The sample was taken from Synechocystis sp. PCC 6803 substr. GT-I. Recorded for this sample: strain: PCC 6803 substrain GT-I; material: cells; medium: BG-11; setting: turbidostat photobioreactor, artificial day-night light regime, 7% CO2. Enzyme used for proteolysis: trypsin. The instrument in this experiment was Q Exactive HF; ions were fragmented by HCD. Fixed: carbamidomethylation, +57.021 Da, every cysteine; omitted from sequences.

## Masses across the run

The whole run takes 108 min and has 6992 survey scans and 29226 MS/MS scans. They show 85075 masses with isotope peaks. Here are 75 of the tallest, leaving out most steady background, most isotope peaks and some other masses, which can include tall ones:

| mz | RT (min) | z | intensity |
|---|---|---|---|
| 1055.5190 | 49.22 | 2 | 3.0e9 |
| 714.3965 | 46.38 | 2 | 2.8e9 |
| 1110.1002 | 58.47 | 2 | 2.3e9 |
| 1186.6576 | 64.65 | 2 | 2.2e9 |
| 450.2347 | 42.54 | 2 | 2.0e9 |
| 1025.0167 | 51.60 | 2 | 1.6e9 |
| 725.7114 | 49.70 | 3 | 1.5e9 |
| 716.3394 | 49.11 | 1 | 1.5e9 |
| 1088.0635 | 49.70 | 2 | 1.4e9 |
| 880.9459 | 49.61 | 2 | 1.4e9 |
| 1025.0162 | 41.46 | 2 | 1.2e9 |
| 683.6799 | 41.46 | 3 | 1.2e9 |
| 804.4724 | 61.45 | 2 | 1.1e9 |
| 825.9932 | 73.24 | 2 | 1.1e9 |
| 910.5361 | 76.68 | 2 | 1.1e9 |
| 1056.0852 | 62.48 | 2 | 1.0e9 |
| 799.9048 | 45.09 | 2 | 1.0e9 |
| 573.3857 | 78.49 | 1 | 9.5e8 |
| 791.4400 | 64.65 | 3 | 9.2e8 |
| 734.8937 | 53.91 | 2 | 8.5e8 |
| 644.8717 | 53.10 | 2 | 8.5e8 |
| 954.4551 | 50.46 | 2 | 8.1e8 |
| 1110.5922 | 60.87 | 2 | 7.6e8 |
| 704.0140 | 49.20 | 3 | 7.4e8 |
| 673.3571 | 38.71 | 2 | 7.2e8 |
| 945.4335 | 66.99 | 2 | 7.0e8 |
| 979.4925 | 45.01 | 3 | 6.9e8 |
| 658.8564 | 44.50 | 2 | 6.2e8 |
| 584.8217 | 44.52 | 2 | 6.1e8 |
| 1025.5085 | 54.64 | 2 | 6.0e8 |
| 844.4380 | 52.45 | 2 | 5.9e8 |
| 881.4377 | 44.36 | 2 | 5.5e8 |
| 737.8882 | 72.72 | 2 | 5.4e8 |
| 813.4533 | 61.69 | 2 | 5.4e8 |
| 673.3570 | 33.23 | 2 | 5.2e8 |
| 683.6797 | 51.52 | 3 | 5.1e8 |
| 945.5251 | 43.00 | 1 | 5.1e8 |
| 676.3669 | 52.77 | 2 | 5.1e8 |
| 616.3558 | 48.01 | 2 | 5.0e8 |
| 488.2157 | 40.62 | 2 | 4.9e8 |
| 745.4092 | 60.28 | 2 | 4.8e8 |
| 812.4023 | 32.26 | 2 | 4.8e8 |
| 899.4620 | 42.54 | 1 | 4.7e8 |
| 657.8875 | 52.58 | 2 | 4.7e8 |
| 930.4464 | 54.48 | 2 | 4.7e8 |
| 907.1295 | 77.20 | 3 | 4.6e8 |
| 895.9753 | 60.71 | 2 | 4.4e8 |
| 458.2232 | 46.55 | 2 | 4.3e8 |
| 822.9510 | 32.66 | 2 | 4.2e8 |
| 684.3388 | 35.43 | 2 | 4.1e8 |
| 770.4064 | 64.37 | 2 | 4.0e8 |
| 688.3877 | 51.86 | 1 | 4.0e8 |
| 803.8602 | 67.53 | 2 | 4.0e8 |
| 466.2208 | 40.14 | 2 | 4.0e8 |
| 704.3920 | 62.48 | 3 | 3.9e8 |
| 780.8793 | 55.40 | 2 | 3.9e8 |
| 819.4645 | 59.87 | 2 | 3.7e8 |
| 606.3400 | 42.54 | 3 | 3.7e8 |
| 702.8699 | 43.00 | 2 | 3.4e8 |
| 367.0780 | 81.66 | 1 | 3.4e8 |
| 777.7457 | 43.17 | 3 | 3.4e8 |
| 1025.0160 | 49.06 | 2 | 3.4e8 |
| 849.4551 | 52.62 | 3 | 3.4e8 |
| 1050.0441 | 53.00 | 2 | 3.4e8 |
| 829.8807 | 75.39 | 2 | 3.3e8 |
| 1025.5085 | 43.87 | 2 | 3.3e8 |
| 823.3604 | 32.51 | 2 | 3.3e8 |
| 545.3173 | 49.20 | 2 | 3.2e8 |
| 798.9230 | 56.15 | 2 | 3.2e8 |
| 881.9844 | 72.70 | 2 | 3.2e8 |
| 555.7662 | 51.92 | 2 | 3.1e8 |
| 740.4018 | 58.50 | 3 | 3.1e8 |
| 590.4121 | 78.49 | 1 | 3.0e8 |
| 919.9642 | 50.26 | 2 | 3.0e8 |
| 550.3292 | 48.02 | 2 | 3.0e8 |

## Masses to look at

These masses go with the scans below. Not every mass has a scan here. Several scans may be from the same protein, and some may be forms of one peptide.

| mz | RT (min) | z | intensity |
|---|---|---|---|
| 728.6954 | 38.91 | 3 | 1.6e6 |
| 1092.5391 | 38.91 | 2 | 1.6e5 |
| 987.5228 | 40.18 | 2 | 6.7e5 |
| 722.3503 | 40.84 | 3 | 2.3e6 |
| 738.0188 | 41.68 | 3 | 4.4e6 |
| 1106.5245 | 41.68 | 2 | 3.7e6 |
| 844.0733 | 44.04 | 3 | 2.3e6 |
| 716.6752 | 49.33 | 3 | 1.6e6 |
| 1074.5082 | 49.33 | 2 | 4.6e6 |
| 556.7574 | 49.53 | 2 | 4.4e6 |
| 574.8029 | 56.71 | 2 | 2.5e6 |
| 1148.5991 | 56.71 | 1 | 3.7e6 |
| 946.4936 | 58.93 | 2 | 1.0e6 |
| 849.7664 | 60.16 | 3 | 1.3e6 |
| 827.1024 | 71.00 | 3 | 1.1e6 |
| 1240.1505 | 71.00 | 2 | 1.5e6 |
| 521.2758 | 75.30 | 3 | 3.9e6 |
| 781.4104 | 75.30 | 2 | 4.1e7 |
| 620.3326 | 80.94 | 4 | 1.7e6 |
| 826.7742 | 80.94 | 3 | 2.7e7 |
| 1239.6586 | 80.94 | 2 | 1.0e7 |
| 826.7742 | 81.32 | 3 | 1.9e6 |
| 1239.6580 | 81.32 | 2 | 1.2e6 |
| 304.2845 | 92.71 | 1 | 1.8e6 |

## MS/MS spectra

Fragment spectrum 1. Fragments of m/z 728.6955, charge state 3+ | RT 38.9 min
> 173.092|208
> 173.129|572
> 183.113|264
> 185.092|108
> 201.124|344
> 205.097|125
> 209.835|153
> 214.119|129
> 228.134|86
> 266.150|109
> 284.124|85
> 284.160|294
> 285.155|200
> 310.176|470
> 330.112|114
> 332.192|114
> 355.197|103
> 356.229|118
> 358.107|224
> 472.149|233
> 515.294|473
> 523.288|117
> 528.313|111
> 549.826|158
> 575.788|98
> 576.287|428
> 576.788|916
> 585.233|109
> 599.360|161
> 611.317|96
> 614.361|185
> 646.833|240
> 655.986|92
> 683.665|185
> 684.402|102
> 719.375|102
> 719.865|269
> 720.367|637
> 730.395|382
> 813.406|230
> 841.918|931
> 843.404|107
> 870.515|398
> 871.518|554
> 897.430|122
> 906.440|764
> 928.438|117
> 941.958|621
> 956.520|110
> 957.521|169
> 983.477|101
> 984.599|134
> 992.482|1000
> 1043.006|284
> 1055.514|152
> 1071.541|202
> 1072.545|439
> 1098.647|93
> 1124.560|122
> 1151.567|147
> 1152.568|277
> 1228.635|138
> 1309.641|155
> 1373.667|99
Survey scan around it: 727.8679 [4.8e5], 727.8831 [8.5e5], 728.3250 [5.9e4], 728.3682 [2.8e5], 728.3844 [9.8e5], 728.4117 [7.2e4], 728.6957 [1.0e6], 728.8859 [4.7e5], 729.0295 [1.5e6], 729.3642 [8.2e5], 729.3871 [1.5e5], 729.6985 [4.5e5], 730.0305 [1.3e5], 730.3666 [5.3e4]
Assignment: VTTAEGWFAARPSGTENVYK, 99%
Source protein: Phosphoglucomutase (pgm, P74643)
Peak identities: 173.092: internal-TA, 173.129: a2+, 183.113: b2-H2O+, 185.092: internal-PS, 201.124: b2+, 214.119: internal-NV, 284.160: b3-H2O+, 310.176: y2+, 355.197: b4-H2O+, 523.288: y4+, 611.317: y11++, 646.833: y12++, 720.367: y13++, 813.406: y14++, 841.918: y15++, 897.430: y8+, 906.440: y16++, 941.958: y17++, 983.477: y18-H2O++, 992.482: y18++, 1043.006: y19++
Another precursor seems to contribute: AGVGVDNIDVPAATR (2+, m/z 727.88): 228.134: b3+, 285.155: b4+, 515.294: y5+, 614.361: y6+, 956.520: y9+, 1071.541: y10+

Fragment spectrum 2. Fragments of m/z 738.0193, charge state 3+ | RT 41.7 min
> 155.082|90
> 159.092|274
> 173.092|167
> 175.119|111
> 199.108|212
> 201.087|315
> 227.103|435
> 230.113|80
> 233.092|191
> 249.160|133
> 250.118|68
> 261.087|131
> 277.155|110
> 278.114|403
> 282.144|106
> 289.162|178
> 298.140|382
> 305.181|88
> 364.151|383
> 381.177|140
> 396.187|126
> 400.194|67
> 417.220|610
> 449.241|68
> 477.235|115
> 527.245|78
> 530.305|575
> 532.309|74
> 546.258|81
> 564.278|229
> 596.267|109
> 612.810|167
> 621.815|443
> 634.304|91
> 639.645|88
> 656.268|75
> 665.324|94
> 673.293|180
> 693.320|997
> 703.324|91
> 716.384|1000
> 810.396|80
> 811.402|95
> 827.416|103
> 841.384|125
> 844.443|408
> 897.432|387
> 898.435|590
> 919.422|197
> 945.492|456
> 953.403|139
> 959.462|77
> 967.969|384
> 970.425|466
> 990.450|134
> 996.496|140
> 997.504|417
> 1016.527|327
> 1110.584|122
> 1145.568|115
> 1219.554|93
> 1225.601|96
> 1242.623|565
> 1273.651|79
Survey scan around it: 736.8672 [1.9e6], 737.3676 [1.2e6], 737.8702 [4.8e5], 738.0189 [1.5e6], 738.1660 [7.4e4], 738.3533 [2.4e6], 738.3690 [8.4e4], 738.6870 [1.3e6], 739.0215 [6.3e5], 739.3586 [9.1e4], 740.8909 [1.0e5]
Assignment: YNPPSGGPAEPEATQWIQNR, 99%
Source protein: Phosphoglucomutase (pgm, P74643)
Peak identities: 155.082: internal-GP, 159.092: imm W, 173.092: internal-AT, 175.119: y1+, 199.108: internal-EP-CO, 227.103: internal-EP, 230.113: internal-TQ, 250.118: a2+, 261.087: b2-NH3+, 278.114: b2+, 282.144: internal-PPS, 289.162: y2+, 298.140: internal-PAE, 396.187: internal-NPPS, 400.194: y3-NH3+, 417.220: y3+, 527.245: internal-PEATQ, 530.305: y4+, 564.278: y9-H2O++, 612.810: y10-H2O++, 621.815: y10++, 656.268: b7-NH3+, 673.293: b7+, 716.384: y5+, 841.384: b9+, 844.443: y6+, 945.492: y7+, 953.403: b10-NH3+, 959.462: y18-NH3++, 967.969: y18++, 970.425: b10+, 1016.527: y8+, 1145.568: y9+, 1225.601: y10-NH3+, 1242.623: y10+
Another precursor seems to contribute: AEYLVSYDNLSAK (2+, m/z 736.87): 201.087: b2+, 305.181: y3+, 364.151: b3+, 477.235: b4+, 532.309: y5+, 810.396: y7+, 897.432: y8+, 996.496: y9+

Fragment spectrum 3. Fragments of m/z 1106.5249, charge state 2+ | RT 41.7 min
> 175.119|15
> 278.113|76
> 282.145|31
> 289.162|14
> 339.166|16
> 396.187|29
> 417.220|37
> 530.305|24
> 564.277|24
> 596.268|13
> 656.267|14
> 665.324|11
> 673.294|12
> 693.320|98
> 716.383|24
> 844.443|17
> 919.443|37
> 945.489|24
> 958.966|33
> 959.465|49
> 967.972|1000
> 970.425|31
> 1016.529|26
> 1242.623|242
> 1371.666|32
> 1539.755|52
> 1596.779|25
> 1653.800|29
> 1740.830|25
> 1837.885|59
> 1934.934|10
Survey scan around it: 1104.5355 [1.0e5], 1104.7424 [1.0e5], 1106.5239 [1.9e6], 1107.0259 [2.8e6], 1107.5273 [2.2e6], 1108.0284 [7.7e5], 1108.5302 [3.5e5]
The same neutral mass as scan 2, at another charge and at about the same time. The peaks in common include that scan's y3+, y4+, y5+, y6+, y7+, y8+, y10+ and y18++.
Assignment: YNPPSGGPAEPEATQWIQNR, 99%
Source protein: Phosphoglucomutase (pgm, P74643)
Peak identities: 175.119: y1+, 278.113: b2+, 282.145: internal-PPS, 289.162: y2+, 339.166: internal-PPSG, 396.187: internal-NPPS, 417.220: y3+, 530.305: y4+, 656.267: b7-NH3+, 673.294: b7+, 716.383: y5+, 844.443: y6+, 919.443: y17++, 945.489: y7+, 958.966: y18-H2O++, 959.465: y18-NH3++, 967.972: y18++, 970.425: b10+, 1016.529: y8+, 1242.623: y10+, 1371.666: y11+, 1539.755: y13+, 1596.779: y14+, 1653.800: y15+, 1740.830: y16+, 1837.885: y17+, 1934.934: y18+

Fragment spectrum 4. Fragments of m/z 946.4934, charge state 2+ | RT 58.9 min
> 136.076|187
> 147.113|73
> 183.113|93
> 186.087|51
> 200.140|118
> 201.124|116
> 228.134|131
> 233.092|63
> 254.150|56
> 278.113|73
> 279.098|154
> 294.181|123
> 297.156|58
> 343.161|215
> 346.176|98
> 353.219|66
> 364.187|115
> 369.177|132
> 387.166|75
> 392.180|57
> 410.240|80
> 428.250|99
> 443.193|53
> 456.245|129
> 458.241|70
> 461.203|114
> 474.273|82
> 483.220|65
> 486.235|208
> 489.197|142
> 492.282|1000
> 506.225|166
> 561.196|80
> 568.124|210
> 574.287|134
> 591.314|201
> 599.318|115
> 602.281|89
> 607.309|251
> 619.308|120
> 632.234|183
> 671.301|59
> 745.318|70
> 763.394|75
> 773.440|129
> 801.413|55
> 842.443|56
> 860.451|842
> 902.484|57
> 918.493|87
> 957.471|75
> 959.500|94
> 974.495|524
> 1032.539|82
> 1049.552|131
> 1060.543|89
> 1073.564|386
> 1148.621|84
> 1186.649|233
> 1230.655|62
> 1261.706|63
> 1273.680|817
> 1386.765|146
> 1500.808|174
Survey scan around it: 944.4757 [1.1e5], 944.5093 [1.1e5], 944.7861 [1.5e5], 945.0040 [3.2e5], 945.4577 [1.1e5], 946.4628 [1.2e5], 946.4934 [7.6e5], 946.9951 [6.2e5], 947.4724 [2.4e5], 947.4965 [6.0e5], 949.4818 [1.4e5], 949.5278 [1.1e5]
Assignment: YN[+0.9840]LNISLVNPGVDPTFK, 98%
Source protein: Phosphoglucomutase (pgm, P74643)
Peak identities: 136.076: imm Y, 147.113: y1+, 183.113: internal-IS-H2O, 200.140: internal-LN-CO, 201.124: internal-IS, 228.134: internal-LN, 254.150: internal-PGV, 279.098: b2+, 294.181: y2+, 343.161: internal-N[+0.9840]LN, 346.176: internal-PTF, 364.187: a3+, 369.177: internal-PGVD, 392.180: b3+, 428.250: internal-LNIS, 456.245: internal-N[+0.9840]LNI, 461.203: internal-DPTF, 474.273: y4-H2O+, 489.197: b4-NH3+, 492.282: y4+, 506.225: b4+, 591.314: a5+, 602.281: b5-NH3+, 607.309: y5+, 619.308: b5+, 763.394: y7+, 801.413: b7-H2O+, 842.443: y8-H2O+, 860.451: y8+, 918.493: b8+, 957.471: y9-NH3+, 974.495: y9+, 1032.539: b9+, 1073.564: y10+, 1186.649: y11+, 1273.680: y12+, 1386.765: y13+, 1500.808: y14+

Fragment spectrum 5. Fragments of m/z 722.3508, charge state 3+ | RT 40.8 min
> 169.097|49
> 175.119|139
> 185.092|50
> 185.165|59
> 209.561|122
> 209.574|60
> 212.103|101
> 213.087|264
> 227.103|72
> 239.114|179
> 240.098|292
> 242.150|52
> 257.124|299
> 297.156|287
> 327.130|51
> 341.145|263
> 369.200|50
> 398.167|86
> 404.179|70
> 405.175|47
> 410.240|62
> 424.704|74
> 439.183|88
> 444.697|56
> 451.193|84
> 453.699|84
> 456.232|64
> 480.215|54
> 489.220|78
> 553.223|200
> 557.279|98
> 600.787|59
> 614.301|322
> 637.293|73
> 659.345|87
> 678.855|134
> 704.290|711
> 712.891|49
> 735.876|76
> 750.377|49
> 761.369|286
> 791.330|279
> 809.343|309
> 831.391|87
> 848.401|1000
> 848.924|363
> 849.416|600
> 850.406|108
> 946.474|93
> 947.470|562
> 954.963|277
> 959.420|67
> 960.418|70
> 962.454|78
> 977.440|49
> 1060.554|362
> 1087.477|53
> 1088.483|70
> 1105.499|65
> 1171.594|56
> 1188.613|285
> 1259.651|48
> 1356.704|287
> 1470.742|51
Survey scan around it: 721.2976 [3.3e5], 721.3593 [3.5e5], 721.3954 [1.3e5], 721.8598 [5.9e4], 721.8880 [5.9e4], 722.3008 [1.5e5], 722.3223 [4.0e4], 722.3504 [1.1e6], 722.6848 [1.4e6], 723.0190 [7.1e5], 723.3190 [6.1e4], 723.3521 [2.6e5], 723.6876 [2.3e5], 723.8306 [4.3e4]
Assignment: QQPDPENPAQLVSFGTSGHR, 99%
Source protein: Phosphoglucomutase (pgm, P74643)
Peak identities: 169.097: internal-PA, 175.119: y1+, 185.092: internal-PD-CO, 212.103: internal-NP, 213.087: internal-PD, 227.103: internal-PE, 239.114: b2-H2O+, 240.098: b2-NH3+, 242.150: internal-QL, 257.124: b2+, 297.156: internal-PAQ, 341.145: internal-QPD, 369.200: y3+, 410.240: internal-PAQL, 424.704: y8++, 439.183: internal-PDPE, 451.193: b4-H2O+, 456.232: y4+, 553.223: internal-PDPEN, 557.279: y5+, 614.301: y6+, 637.293: internal-PENPAQ, 678.855: y13++, 735.876: y14++, 761.369: y7+, 791.330: b7-H2O+, 809.343: b7+, 848.401: y8+, 848.924: y16++, 947.470: y9+, 954.963: y18++, 959.420: b9-H2O+, 960.418: b9-H2O+ isotope, 977.440: b9+, 1060.554: y10+, 1087.477: b10-H2O+, 1088.483: b10-H2O+ isotope, 1105.499: b10+, 1171.594: y11-NH3+, 1188.613: y11+, 1259.651: y12+, 1356.704: y13+, 1470.742: y14+

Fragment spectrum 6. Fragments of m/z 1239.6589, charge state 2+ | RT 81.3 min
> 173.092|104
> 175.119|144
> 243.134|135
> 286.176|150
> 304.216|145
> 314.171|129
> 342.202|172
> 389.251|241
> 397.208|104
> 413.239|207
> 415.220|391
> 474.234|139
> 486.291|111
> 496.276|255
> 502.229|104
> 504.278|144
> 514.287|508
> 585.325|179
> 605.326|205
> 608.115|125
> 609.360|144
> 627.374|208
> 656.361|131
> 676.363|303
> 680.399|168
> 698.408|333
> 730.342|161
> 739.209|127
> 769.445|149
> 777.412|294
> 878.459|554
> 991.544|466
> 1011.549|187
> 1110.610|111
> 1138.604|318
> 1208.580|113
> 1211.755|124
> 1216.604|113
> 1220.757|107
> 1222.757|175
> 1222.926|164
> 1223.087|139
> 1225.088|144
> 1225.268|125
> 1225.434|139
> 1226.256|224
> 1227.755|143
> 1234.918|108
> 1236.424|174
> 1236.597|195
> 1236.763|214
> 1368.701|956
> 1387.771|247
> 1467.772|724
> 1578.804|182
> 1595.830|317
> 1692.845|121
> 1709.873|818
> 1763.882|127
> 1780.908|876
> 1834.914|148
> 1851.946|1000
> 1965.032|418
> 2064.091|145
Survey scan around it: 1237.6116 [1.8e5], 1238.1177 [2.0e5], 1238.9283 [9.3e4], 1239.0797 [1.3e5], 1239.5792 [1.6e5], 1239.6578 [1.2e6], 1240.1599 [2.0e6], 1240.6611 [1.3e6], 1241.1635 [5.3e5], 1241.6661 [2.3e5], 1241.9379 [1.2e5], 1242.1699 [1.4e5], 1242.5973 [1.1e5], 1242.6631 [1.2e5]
Assignment: TALEVLAANQVETFLTTATDLTR, 99%
Source protein: Phosphoglucomutase (pgm, P74643)
Peak identities: 173.092: b2+, 175.119: y1+, 243.134: internal-LE, 286.176: b3+, 314.171: internal-ALE, 342.202: internal-LEV, 389.251: y3+, 397.208: b4-H2O+, 413.239: internal-ALEV, 415.220: b4+, 486.291: a5+, 496.276: b5-H2O+, 504.278: y4+, 514.287: b5+, 605.326: y5+, 609.360: b6-H2O+, 627.374: b6+, 676.363: y6+, 680.399: b7-H2O+, 698.408: b7+, 769.445: b8+, 777.412: y7+, 878.459: y8+, 991.544: y9+, 1011.549: b10+, 1110.610: b11+, 1138.604: y10+, 1368.701: y12+, 1467.772: y13+, 1578.804: y14-NH3+, 1595.830: y14+, 1692.845: y15-NH3+, 1709.873: y15+, 1763.882: y16-NH3+, 1780.908: y16+, 1834.914: y17-NH3+, 1851.946: y17+, 1965.032: y18+, 2064.091: y19+

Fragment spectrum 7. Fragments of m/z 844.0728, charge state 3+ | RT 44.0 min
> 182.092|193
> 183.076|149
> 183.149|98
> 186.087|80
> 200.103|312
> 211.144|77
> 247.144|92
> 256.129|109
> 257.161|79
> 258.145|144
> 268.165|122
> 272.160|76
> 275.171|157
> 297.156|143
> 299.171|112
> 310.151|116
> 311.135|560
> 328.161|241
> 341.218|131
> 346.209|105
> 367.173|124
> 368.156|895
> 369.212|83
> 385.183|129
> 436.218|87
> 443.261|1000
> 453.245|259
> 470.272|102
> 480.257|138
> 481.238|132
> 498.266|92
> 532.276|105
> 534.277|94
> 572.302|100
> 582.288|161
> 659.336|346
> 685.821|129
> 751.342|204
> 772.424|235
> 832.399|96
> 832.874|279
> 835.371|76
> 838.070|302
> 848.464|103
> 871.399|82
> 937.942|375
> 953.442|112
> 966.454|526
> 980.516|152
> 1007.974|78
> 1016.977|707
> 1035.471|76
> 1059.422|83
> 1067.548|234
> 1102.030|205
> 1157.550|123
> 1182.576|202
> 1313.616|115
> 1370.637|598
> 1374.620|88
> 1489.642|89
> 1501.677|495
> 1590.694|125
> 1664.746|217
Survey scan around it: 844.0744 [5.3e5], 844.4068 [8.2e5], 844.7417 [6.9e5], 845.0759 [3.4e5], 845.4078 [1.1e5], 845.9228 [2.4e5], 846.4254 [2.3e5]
Assignment: QAQGITGPLYMGMDSHALSEPAQK, 99%
Source protein: Phosphoglucomutase (pgm, P74643)
Peak identities: 182.092: b2-H2O+, 183.076: b2-NH3+, 183.149: internal-PL-CO, 186.087: internal-QG, 200.103: b2+, 211.144: internal-PL, 256.129: internal-TGP, 257.161: y2-H2O+, 258.145: y2-NH3+, 268.165: internal-GPL, 272.160: internal-GIT, 275.171: y2+, 297.156: internal-PAQ, 299.171: internal-QGI, 310.151: b3-H2O+, 311.135: b3-NH3+, 328.161: b3+, 346.209: y3+, 367.173: b4-H2O+, 368.156: b4-NH3+, 369.212: internal-ITGP, 385.183: b4+, 443.261: y4+, 470.272: a5+, 480.257: b5-H2O+, 481.238: b5-NH3+, 498.266: b5+, 534.277: y10++, 572.302: y5+, 582.288: b6-NH3+, 659.336: y6+, 685.821: y13++, 751.342: y14++, 772.424: y7+, 832.874: y15++, 835.371: b16-H2O++, 838.070: parent-H2O+++, 848.464: b9-H2O+, 937.942: y17++, 966.454: y18++, 980.516: y9+, 1007.974: y19-H2O++, 1016.977: y19++, 1035.471: b20-H2O++, 1067.548: y10+, 1102.030: y21++, 1157.550: y22-NH3++, 1182.576: y11+, 1313.616: y12+, 1370.637: y13+, 1501.677: y14+, 1664.746: y15+

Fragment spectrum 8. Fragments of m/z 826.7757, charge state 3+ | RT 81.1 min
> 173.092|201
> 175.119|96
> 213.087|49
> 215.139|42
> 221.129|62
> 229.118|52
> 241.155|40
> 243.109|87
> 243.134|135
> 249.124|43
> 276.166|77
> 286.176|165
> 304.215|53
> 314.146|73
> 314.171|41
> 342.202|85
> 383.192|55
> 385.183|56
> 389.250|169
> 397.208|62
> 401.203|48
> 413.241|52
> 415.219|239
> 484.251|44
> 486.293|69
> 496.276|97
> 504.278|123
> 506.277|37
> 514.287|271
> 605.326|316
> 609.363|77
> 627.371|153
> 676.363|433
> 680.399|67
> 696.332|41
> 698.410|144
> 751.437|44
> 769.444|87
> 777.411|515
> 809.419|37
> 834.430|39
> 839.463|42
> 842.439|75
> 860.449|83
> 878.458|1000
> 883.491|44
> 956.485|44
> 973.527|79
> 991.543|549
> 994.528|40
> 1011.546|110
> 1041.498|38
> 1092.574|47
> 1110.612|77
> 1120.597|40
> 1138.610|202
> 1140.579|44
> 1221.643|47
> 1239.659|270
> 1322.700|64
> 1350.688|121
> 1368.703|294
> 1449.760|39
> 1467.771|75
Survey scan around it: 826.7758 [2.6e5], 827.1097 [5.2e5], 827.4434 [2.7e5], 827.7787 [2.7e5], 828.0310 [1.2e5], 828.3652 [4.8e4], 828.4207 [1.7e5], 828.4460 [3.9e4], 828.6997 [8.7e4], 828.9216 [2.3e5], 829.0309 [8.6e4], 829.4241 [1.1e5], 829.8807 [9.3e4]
Same neutral mass as scan 6, at another charge and at about the same time. The peaks in common include scan 6's y5+, y6+, y7+, y8+, y9+, y10+, y12+ and y13+.
Assignment: TALEVLAANQVETFLTTATDLTR, 99%
Source protein: Phosphoglucomutase (pgm, P74643)
Peak identities: 173.092: b2+, 175.119: y1+, 215.139: internal-LT, 221.129: internal-TF-CO, 229.118: internal-EV, 243.109: internal-NQ, 243.134: internal-LE, 249.124: internal-TF, 276.166: y2+, 286.176: b3+, 314.146: internal-ANQ, 314.171: internal-ALE, 342.202: internal-LEV, 385.183: internal-AANQ, 389.250: y3+, 397.208: b4-H2O+, 401.203: internal-ATDL, 413.241: internal-ALEV, 415.219: b4+, 486.293: a5+, 496.276: y9++, 504.278: y4+, 514.287: b5+, 605.326: y5+, 609.363: b6-H2O+, 627.371: b6+, 676.363: y6+, 680.399: b7-H2O+, 698.410: b7+, 751.437: b8-H2O+, 769.444: b8+, 777.411: y7+, 860.449: y8-H2O+, 878.458: y8+, 883.491: b9+, 973.527: y9-H2O+, 991.543: y9+, 994.528: b10-NH3+, 1011.546: b10+, 1110.612: b11+, 1120.597: y10-H2O+, 1138.610: y10+, 1221.643: b12-H2O+, 1239.659: b12+, 1322.700: b13-H2O+, 1350.688: y12-H2O+, 1368.703: y12+, 1449.760: y13-H2O+, 1467.771: y13+

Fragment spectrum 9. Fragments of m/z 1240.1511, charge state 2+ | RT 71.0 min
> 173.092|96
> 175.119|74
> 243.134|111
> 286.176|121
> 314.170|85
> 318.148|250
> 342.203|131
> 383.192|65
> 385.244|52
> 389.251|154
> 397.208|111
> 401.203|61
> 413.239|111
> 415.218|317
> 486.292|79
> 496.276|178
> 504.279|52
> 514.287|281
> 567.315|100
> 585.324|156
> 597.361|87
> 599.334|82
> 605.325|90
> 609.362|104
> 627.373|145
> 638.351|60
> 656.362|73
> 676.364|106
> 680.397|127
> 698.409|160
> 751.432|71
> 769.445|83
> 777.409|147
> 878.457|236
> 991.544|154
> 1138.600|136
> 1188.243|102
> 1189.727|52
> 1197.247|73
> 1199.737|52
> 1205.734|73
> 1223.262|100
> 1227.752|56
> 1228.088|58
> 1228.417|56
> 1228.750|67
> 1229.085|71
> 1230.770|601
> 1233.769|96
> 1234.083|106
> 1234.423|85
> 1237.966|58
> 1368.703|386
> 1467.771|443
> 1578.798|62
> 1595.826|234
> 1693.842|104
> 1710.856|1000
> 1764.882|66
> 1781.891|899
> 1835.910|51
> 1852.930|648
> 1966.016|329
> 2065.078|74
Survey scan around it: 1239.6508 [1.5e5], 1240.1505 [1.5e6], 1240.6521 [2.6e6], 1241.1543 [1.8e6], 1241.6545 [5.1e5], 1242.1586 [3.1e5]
Compared with scan 8, the neutral mass is about 0.98 Da heavier. Shared peaks include that scan's y5+, y6+, y7+, y8+, y9+, y10+, y12+ and y13+.
Assignment: TALEVLAAN[+0.9840]QVETFLTTATDLTR, 98%
Source protein: Phosphoglucomutase (pgm, P74643)
Peak identities: 173.092: b2+, 175.119: y1+, 243.134: internal-LE, 286.176: b3+, 314.170: internal-ALE, 342.203: internal-LEV, 389.251: y3+, 397.208: b4-H2O+, 401.203: internal-ATDL, 413.239: internal-ALEV, 415.218: b4+, 486.292: a5+, 496.276: b5-H2O+, 504.279: y4+, 514.287: b5+, 605.325: y5+, 609.362: b6-H2O+, 627.373: b6+, 676.364: y6+, 680.397: b7-H2O+, 698.409: b7+, 751.432: b8-H2O+, 769.445: b8+, 777.409: y7+, 878.457: y8+, 991.544: y9+, 1138.600: y10+, 1368.703: y12+, 1467.771: y13+, 1578.798: y14-NH3+, 1595.826: y14+, 1693.842: y15-NH3+, 1710.856: y15+, 1781.891: y16+, 1835.910: y17-NH3+, 1852.930: y17+, 1966.016: y18+, 2065.078: y19+

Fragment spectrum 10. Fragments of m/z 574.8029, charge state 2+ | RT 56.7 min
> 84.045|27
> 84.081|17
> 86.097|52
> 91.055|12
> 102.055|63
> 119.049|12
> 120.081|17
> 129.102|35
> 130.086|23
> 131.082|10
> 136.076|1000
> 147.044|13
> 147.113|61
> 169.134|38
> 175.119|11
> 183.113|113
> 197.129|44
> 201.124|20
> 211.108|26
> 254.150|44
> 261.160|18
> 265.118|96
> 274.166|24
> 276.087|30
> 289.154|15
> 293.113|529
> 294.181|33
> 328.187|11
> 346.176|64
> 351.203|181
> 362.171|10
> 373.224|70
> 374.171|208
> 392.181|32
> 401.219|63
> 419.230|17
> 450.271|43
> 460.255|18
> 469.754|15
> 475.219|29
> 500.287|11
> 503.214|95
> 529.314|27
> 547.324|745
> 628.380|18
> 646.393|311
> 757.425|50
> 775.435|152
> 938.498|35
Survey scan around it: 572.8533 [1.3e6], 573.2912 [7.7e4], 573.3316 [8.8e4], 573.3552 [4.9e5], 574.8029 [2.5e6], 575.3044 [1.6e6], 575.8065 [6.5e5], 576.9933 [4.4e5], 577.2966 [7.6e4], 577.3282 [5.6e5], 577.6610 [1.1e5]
Assignment: [-17.0265]-QVYEVPVGFK, 99%
Source protein: Phosphoglucomutase (pgm, P74643)
Peak identities: 84.045: a1+, 84.081: imm K-NH3, 102.055: imm E, 120.081: imm F, 129.102: y1-H2O+, 130.086: y1-NH3+, 136.076: imm Y, 147.113: y1+, 169.134: internal-VP-CO, 183.113: a2+, 197.129: internal-VP, 211.108: b2+, 254.150: internal-PVG, 265.118: internal-YE-CO, 274.166: y5++, 293.113: internal-YE, 294.181: y2+, 346.176: a3+, 351.203: y3+, 374.171: b3+, 392.181: internal-VYE, 401.219: internal-PVGF, 450.271: y4+, 469.754: y8++, 475.219: a4+, 503.214: b4+, 547.324: y5+, 646.393: y6+, 757.425: y7-H2O+, 775.435: y7+, 938.498: y8+

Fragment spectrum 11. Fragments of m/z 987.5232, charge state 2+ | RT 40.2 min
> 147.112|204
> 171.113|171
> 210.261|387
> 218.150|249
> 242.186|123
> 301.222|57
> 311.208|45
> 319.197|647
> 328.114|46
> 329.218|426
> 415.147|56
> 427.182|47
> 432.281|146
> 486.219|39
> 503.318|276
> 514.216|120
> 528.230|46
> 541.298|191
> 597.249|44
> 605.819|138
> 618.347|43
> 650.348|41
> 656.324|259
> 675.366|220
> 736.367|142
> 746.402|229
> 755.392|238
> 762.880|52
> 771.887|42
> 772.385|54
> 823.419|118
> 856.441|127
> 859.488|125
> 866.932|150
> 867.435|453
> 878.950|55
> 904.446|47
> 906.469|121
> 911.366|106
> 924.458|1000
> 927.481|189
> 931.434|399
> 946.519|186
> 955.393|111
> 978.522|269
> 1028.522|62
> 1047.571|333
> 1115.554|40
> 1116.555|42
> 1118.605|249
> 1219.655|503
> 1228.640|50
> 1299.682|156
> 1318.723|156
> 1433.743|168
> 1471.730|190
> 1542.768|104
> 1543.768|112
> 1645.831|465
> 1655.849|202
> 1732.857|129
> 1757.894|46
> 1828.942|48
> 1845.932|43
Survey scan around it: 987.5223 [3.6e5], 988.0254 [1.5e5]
Assignment: KLSPDDVTATSLAGDAITAK, 99%
Source protein: Phosphoglucomutase (pgm, P74643)
Peak identities: 147.112: y1+, 218.150: y2+, 242.186: b2+, 301.222: a3+, 311.208: b3-H2O+, 319.197: y3+, 328.114: internal-PDD, 329.218: b3+, 415.147: internal-SPDD, 427.182: internal-PDDV, 432.281: y4+, 503.318: y5+, 528.230: internal-PDDVT, 541.298: b5+, 605.819: b12-H2O++, 618.347: y6+, 650.348: b13++, 656.324: b6+, 675.366: y7+, 736.367: b15++, 746.402: y8+, 755.392: b7+, 762.880: b16-H2O++, 771.887: b16++, 772.385: b16++ isotope, 823.419: y17++, 856.441: b8+, 859.488: y9+, 866.932: y18++, 878.950: b18++, 927.481: b9+, 946.519: y10+, 978.522: parent-H2O++, 1028.522: b10+, 1047.571: y11+, 1115.554: b11+, 1116.555: b11+ isotope, 1118.605: y12+, 1219.655: y13+, 1228.640: b12+, 1299.682: b13+, 1318.723: y14+, 1433.743: y15+, 1471.730: b15+, 1542.768: b16+, 1543.768: b16+ isotope, 1645.831: y17+, 1655.849: b17+, 1732.857: y18+, 1845.932: y19+

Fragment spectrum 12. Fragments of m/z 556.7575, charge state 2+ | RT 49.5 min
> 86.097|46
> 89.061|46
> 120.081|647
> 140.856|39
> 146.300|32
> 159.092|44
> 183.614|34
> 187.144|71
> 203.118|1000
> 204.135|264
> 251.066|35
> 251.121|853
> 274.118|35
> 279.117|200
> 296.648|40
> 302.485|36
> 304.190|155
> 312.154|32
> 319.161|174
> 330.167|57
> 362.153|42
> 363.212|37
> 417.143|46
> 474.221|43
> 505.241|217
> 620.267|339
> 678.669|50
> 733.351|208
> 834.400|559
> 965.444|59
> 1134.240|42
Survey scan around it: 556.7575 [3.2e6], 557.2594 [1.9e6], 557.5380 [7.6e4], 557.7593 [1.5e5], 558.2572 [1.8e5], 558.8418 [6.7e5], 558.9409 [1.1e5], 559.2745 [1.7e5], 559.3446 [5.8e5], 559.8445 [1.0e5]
Assignment: FMTLDWDGK, 99%
Source protein: Phosphoglucomutase (pgm, P74643)
Peak identities: 86.097: imm L/I, 120.081: imm F, 159.092: imm W, 204.135: y2+, 251.121: a2+, 279.117: b2+, 312.154: internal-TLD-H2O, 319.161: y3+, 330.167: internal-TLD, 362.153: b3-H2O+, 417.143: internal-DWD, 474.221: y8-H2O++, 505.241: y4+, 620.267: y5+, 733.351: y6+, 834.400: y7+, 965.444: y8+

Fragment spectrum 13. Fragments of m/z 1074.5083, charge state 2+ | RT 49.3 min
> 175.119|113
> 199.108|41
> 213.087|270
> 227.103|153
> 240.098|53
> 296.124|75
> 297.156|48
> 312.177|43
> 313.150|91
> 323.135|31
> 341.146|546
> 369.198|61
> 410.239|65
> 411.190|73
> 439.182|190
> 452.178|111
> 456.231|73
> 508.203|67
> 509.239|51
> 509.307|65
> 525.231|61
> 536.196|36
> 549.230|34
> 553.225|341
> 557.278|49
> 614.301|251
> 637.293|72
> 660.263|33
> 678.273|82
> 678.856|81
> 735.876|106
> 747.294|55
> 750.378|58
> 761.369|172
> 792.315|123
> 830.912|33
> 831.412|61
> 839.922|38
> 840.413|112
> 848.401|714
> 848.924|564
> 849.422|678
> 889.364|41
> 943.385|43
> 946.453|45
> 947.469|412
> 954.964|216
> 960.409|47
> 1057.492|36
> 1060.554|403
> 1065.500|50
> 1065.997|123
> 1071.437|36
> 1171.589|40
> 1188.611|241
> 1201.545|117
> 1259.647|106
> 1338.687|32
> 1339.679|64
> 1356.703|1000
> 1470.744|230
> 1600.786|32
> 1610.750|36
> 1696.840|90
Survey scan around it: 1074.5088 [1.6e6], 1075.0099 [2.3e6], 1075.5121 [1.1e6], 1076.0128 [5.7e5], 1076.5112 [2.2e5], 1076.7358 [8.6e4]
Against scan 5, the neutral mass is about 17.03 Da lighter. Recurring here: scan 5's y11+, y12+, y13+, y13++, y14+, y14++, y16++ and y18++. Moved by the same mass: scan 5's b2+ to 240.098, b7+ to 792.315, b9+ to 960.409.
Assignment: [-17.0265]-QQPDPENPAQLVSFGTSGHR, 99%
Source protein: Phosphoglucomutase (pgm, P74643)
Peak identities: 175.119: y1+, 199.108: internal-PE-CO, 213.087: internal-PD, 227.103: internal-PE, 240.098: b2+, 297.156: internal-PAQ, 312.177: y2+, 341.146: internal-QPD, 369.198: y3+, 410.239: internal-PAQL, 439.182: internal-PDPE, 452.178: b4+, 456.231: y4+, 509.239: internal-PENPA, 509.307: internal-PAQLV, 549.230: b5+, 553.225: internal-PDPEN, 557.278: y5+, 614.301: y6+, 637.293: internal-PENPAQ, 660.263: b6-H2O+, 678.273: b6+, 678.856: y13++, 735.876: y14++, 761.369: y7+, 792.315: b7+, 839.922: y16-H2O++, 840.413: y16-NH3++, 848.401: y8+, 848.924: y16++, 849.422: y16++ isotope, 889.364: b8+, 943.385: b9-NH3+, 946.453: y18-NH3++, 947.469: y9+, 954.964: y18++, 960.409: b9+, 1060.554: y10+, 1065.500: parent-H2O++, 1065.997: parent-NH3++, 1071.437: b10-NH3+, 1171.589: y11-NH3+, 1188.611: y11+, 1201.545: b11+, 1259.647: y12+, 1338.687: y13-H2O+, 1339.679: y13-NH3+, 1356.703: y13+, 1470.744: y14+, 1696.840: y16+

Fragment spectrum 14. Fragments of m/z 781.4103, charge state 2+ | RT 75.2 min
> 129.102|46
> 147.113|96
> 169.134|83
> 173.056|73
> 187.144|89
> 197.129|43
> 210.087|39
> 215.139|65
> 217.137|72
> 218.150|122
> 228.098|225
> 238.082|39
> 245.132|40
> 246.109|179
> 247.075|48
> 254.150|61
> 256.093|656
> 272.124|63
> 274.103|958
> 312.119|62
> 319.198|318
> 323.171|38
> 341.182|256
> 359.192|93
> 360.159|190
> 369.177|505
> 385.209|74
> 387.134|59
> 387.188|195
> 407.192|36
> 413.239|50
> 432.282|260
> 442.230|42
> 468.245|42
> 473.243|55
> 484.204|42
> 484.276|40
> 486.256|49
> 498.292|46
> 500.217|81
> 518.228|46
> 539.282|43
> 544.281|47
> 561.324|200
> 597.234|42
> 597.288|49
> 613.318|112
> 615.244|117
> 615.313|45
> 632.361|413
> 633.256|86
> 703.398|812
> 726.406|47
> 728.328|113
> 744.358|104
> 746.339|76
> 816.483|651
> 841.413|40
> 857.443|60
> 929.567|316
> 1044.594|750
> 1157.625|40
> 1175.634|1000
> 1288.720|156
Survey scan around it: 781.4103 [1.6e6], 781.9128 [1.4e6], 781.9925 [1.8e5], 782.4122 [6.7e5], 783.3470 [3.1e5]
Assignment: DGTIMDLLAAEITAK, 99%
Source protein: Phosphoglucomutase (pgm, P74643)
Peak identities: 129.102: y1-H2O+, 147.113: y1+, 173.056: b2+, 187.144: internal-TI-CO, 197.129: internal-TI-H2O, 215.139: internal-TI, 217.137: internal-IM-CO, 218.150: y2+, 245.132: internal-IM, 246.109: a3+, 247.075: internal-MD, 256.093: b3-H2O+, 272.124: internal-AAE, 274.103: b3+, 319.198: y3+, 359.192: a4+, 360.159: internal-IMD, 369.177: b4-H2O+, 385.209: internal-LAAE, 387.188: b4+, 413.239: internal-DLLA, 432.282: y4+, 473.243: internal-IMDL, 500.217: b5-H2O+, 518.228: b5+, 561.324: y5+, 615.244: b6-H2O+, 632.361: y6+, 633.256: b6+, 703.398: y7+, 728.328: b7-H2O+, 746.339: b7+, 816.483: y8+, 841.413: b8-H2O+, 929.567: y9+, 1044.594: y10+, 1157.625: y11-H2O+, 1175.634: y11+, 1288.720: y12+

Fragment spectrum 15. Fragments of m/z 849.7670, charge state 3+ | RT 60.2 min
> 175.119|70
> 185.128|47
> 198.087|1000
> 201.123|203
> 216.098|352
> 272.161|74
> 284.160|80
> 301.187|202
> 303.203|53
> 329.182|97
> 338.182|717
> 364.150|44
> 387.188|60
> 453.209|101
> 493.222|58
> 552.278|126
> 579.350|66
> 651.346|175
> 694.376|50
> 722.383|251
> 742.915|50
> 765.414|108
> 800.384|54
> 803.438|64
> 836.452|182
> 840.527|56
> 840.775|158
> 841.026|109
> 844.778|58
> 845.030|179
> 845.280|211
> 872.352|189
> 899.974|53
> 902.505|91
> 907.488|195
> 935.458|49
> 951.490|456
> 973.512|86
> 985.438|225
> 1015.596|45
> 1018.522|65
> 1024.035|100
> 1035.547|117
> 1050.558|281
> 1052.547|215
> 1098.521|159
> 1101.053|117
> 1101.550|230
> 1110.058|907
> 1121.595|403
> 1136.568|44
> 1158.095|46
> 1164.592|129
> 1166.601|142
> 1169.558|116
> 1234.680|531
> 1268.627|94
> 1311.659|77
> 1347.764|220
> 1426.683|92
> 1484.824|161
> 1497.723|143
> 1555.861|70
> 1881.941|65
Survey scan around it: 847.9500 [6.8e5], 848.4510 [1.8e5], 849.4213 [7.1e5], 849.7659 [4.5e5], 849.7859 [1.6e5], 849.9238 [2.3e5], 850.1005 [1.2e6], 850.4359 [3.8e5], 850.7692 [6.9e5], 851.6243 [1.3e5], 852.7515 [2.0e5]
Assignment: GSALN[+0.9840]GTFNEAHILAVTQAVVDYR, 99%
Source protein: Phosphoglucomutase (pgm, P74643)
Peak identities: 175.119: y1+, 185.128: internal-AL, 198.087: b3-H2O+, 201.123: internal-VT, 216.098: b3+, 272.161: internal-SAL, 301.187: a4+, 329.182: b4+, 338.182: y2+, 387.188: internal-SALN[+0.9840], 453.209: y3+, 552.278: y4+, 651.346: y5+, 722.383: y6+, 742.915: y13++, 899.974: y16++, 951.490: y8+, 973.512: y17++, 1024.035: y18++, 1050.558: y9+, 1052.547: y19++, 1101.053: y20-H2O++, 1101.550: y20-NH3++, 1110.058: y20++, 1121.595: y10+, 1158.095: y21-NH3++, 1166.601: y21++, 1234.680: y11+, 1347.764: y12+, 1484.824: y13+, 1497.723: b15+, 1555.861: y14+

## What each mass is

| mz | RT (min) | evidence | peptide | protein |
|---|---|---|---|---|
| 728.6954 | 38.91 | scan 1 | VTTAEGWFAARPSGTENVYK | pgm |
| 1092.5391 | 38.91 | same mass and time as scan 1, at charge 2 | VTTAEGWFAARPSGTENVYK | pgm |
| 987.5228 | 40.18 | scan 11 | KLSPDDVTATSLAGDAITAK | pgm |
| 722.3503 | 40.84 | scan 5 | QQPDPENPAQLVSFGTSGHR | pgm |
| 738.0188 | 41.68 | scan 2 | YNPPSGGPAEPEATQWIQNR | pgm |
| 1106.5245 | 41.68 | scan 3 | YNPPSGGPAEPEATQWIQNR | pgm |
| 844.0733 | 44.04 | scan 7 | QAQGITGPLYMGMDSHALSEPAQK | pgm |
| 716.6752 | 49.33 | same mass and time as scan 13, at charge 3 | [-17.0265]-QQPDPENPAQLVSFGTSGHR | pgm |
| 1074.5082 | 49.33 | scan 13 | [-17.0265]-QQPDPENPAQLVSFGTSGHR | pgm |
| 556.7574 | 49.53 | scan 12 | FMTLDWDGK | pgm |
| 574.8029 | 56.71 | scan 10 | [-17.0265]-QVYEVPVGFK | pgm |
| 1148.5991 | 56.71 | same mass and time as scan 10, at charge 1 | [-17.0265]-QVYEVPVGFK | pgm |
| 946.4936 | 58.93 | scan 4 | YN[+0.9840]LNISLVNPGVDPTFK | pgm |
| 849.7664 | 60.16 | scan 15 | GSALN[+0.9840]GTFNEAHILAVTQAVVDYR | pgm |
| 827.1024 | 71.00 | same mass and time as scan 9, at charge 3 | TALEVLAAN[+0.9840]QVETFLTTATDLTR | pgm |
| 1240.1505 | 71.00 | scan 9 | TALEVLAAN[+0.9840]QVETFLTTATDLTR | pgm |
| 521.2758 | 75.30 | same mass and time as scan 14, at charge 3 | DGTIMDLLAAEITAK | pgm |
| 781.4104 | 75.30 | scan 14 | DGTIMDLLAAEITAK | pgm |
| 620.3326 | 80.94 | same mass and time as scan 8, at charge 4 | TALEVLAANQVETFLTTATDLTR | pgm |
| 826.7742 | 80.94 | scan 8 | TALEVLAANQVETFLTTATDLTR | pgm |
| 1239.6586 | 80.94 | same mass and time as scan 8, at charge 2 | TALEVLAANQVETFLTTATDLTR | pgm |
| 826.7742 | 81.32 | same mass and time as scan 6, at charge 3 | TALEVLAANQVETFLTTATDLTR | pgm |
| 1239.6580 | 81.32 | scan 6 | TALEVLAANQVETFLTTATDLTR | pgm |
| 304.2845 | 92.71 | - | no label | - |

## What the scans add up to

- Scans 1, 2, 3, 4, 5, 6, 7, 8, 9, 10, 11, 12, 13, 14 and 15: 11 peptides of Phosphoglucomutase (pgm, P74643). These scans cover residues 47-137, 179-198, 273-298, 388-397, 433-447, 485-504 and 520-539 of its 567 residues.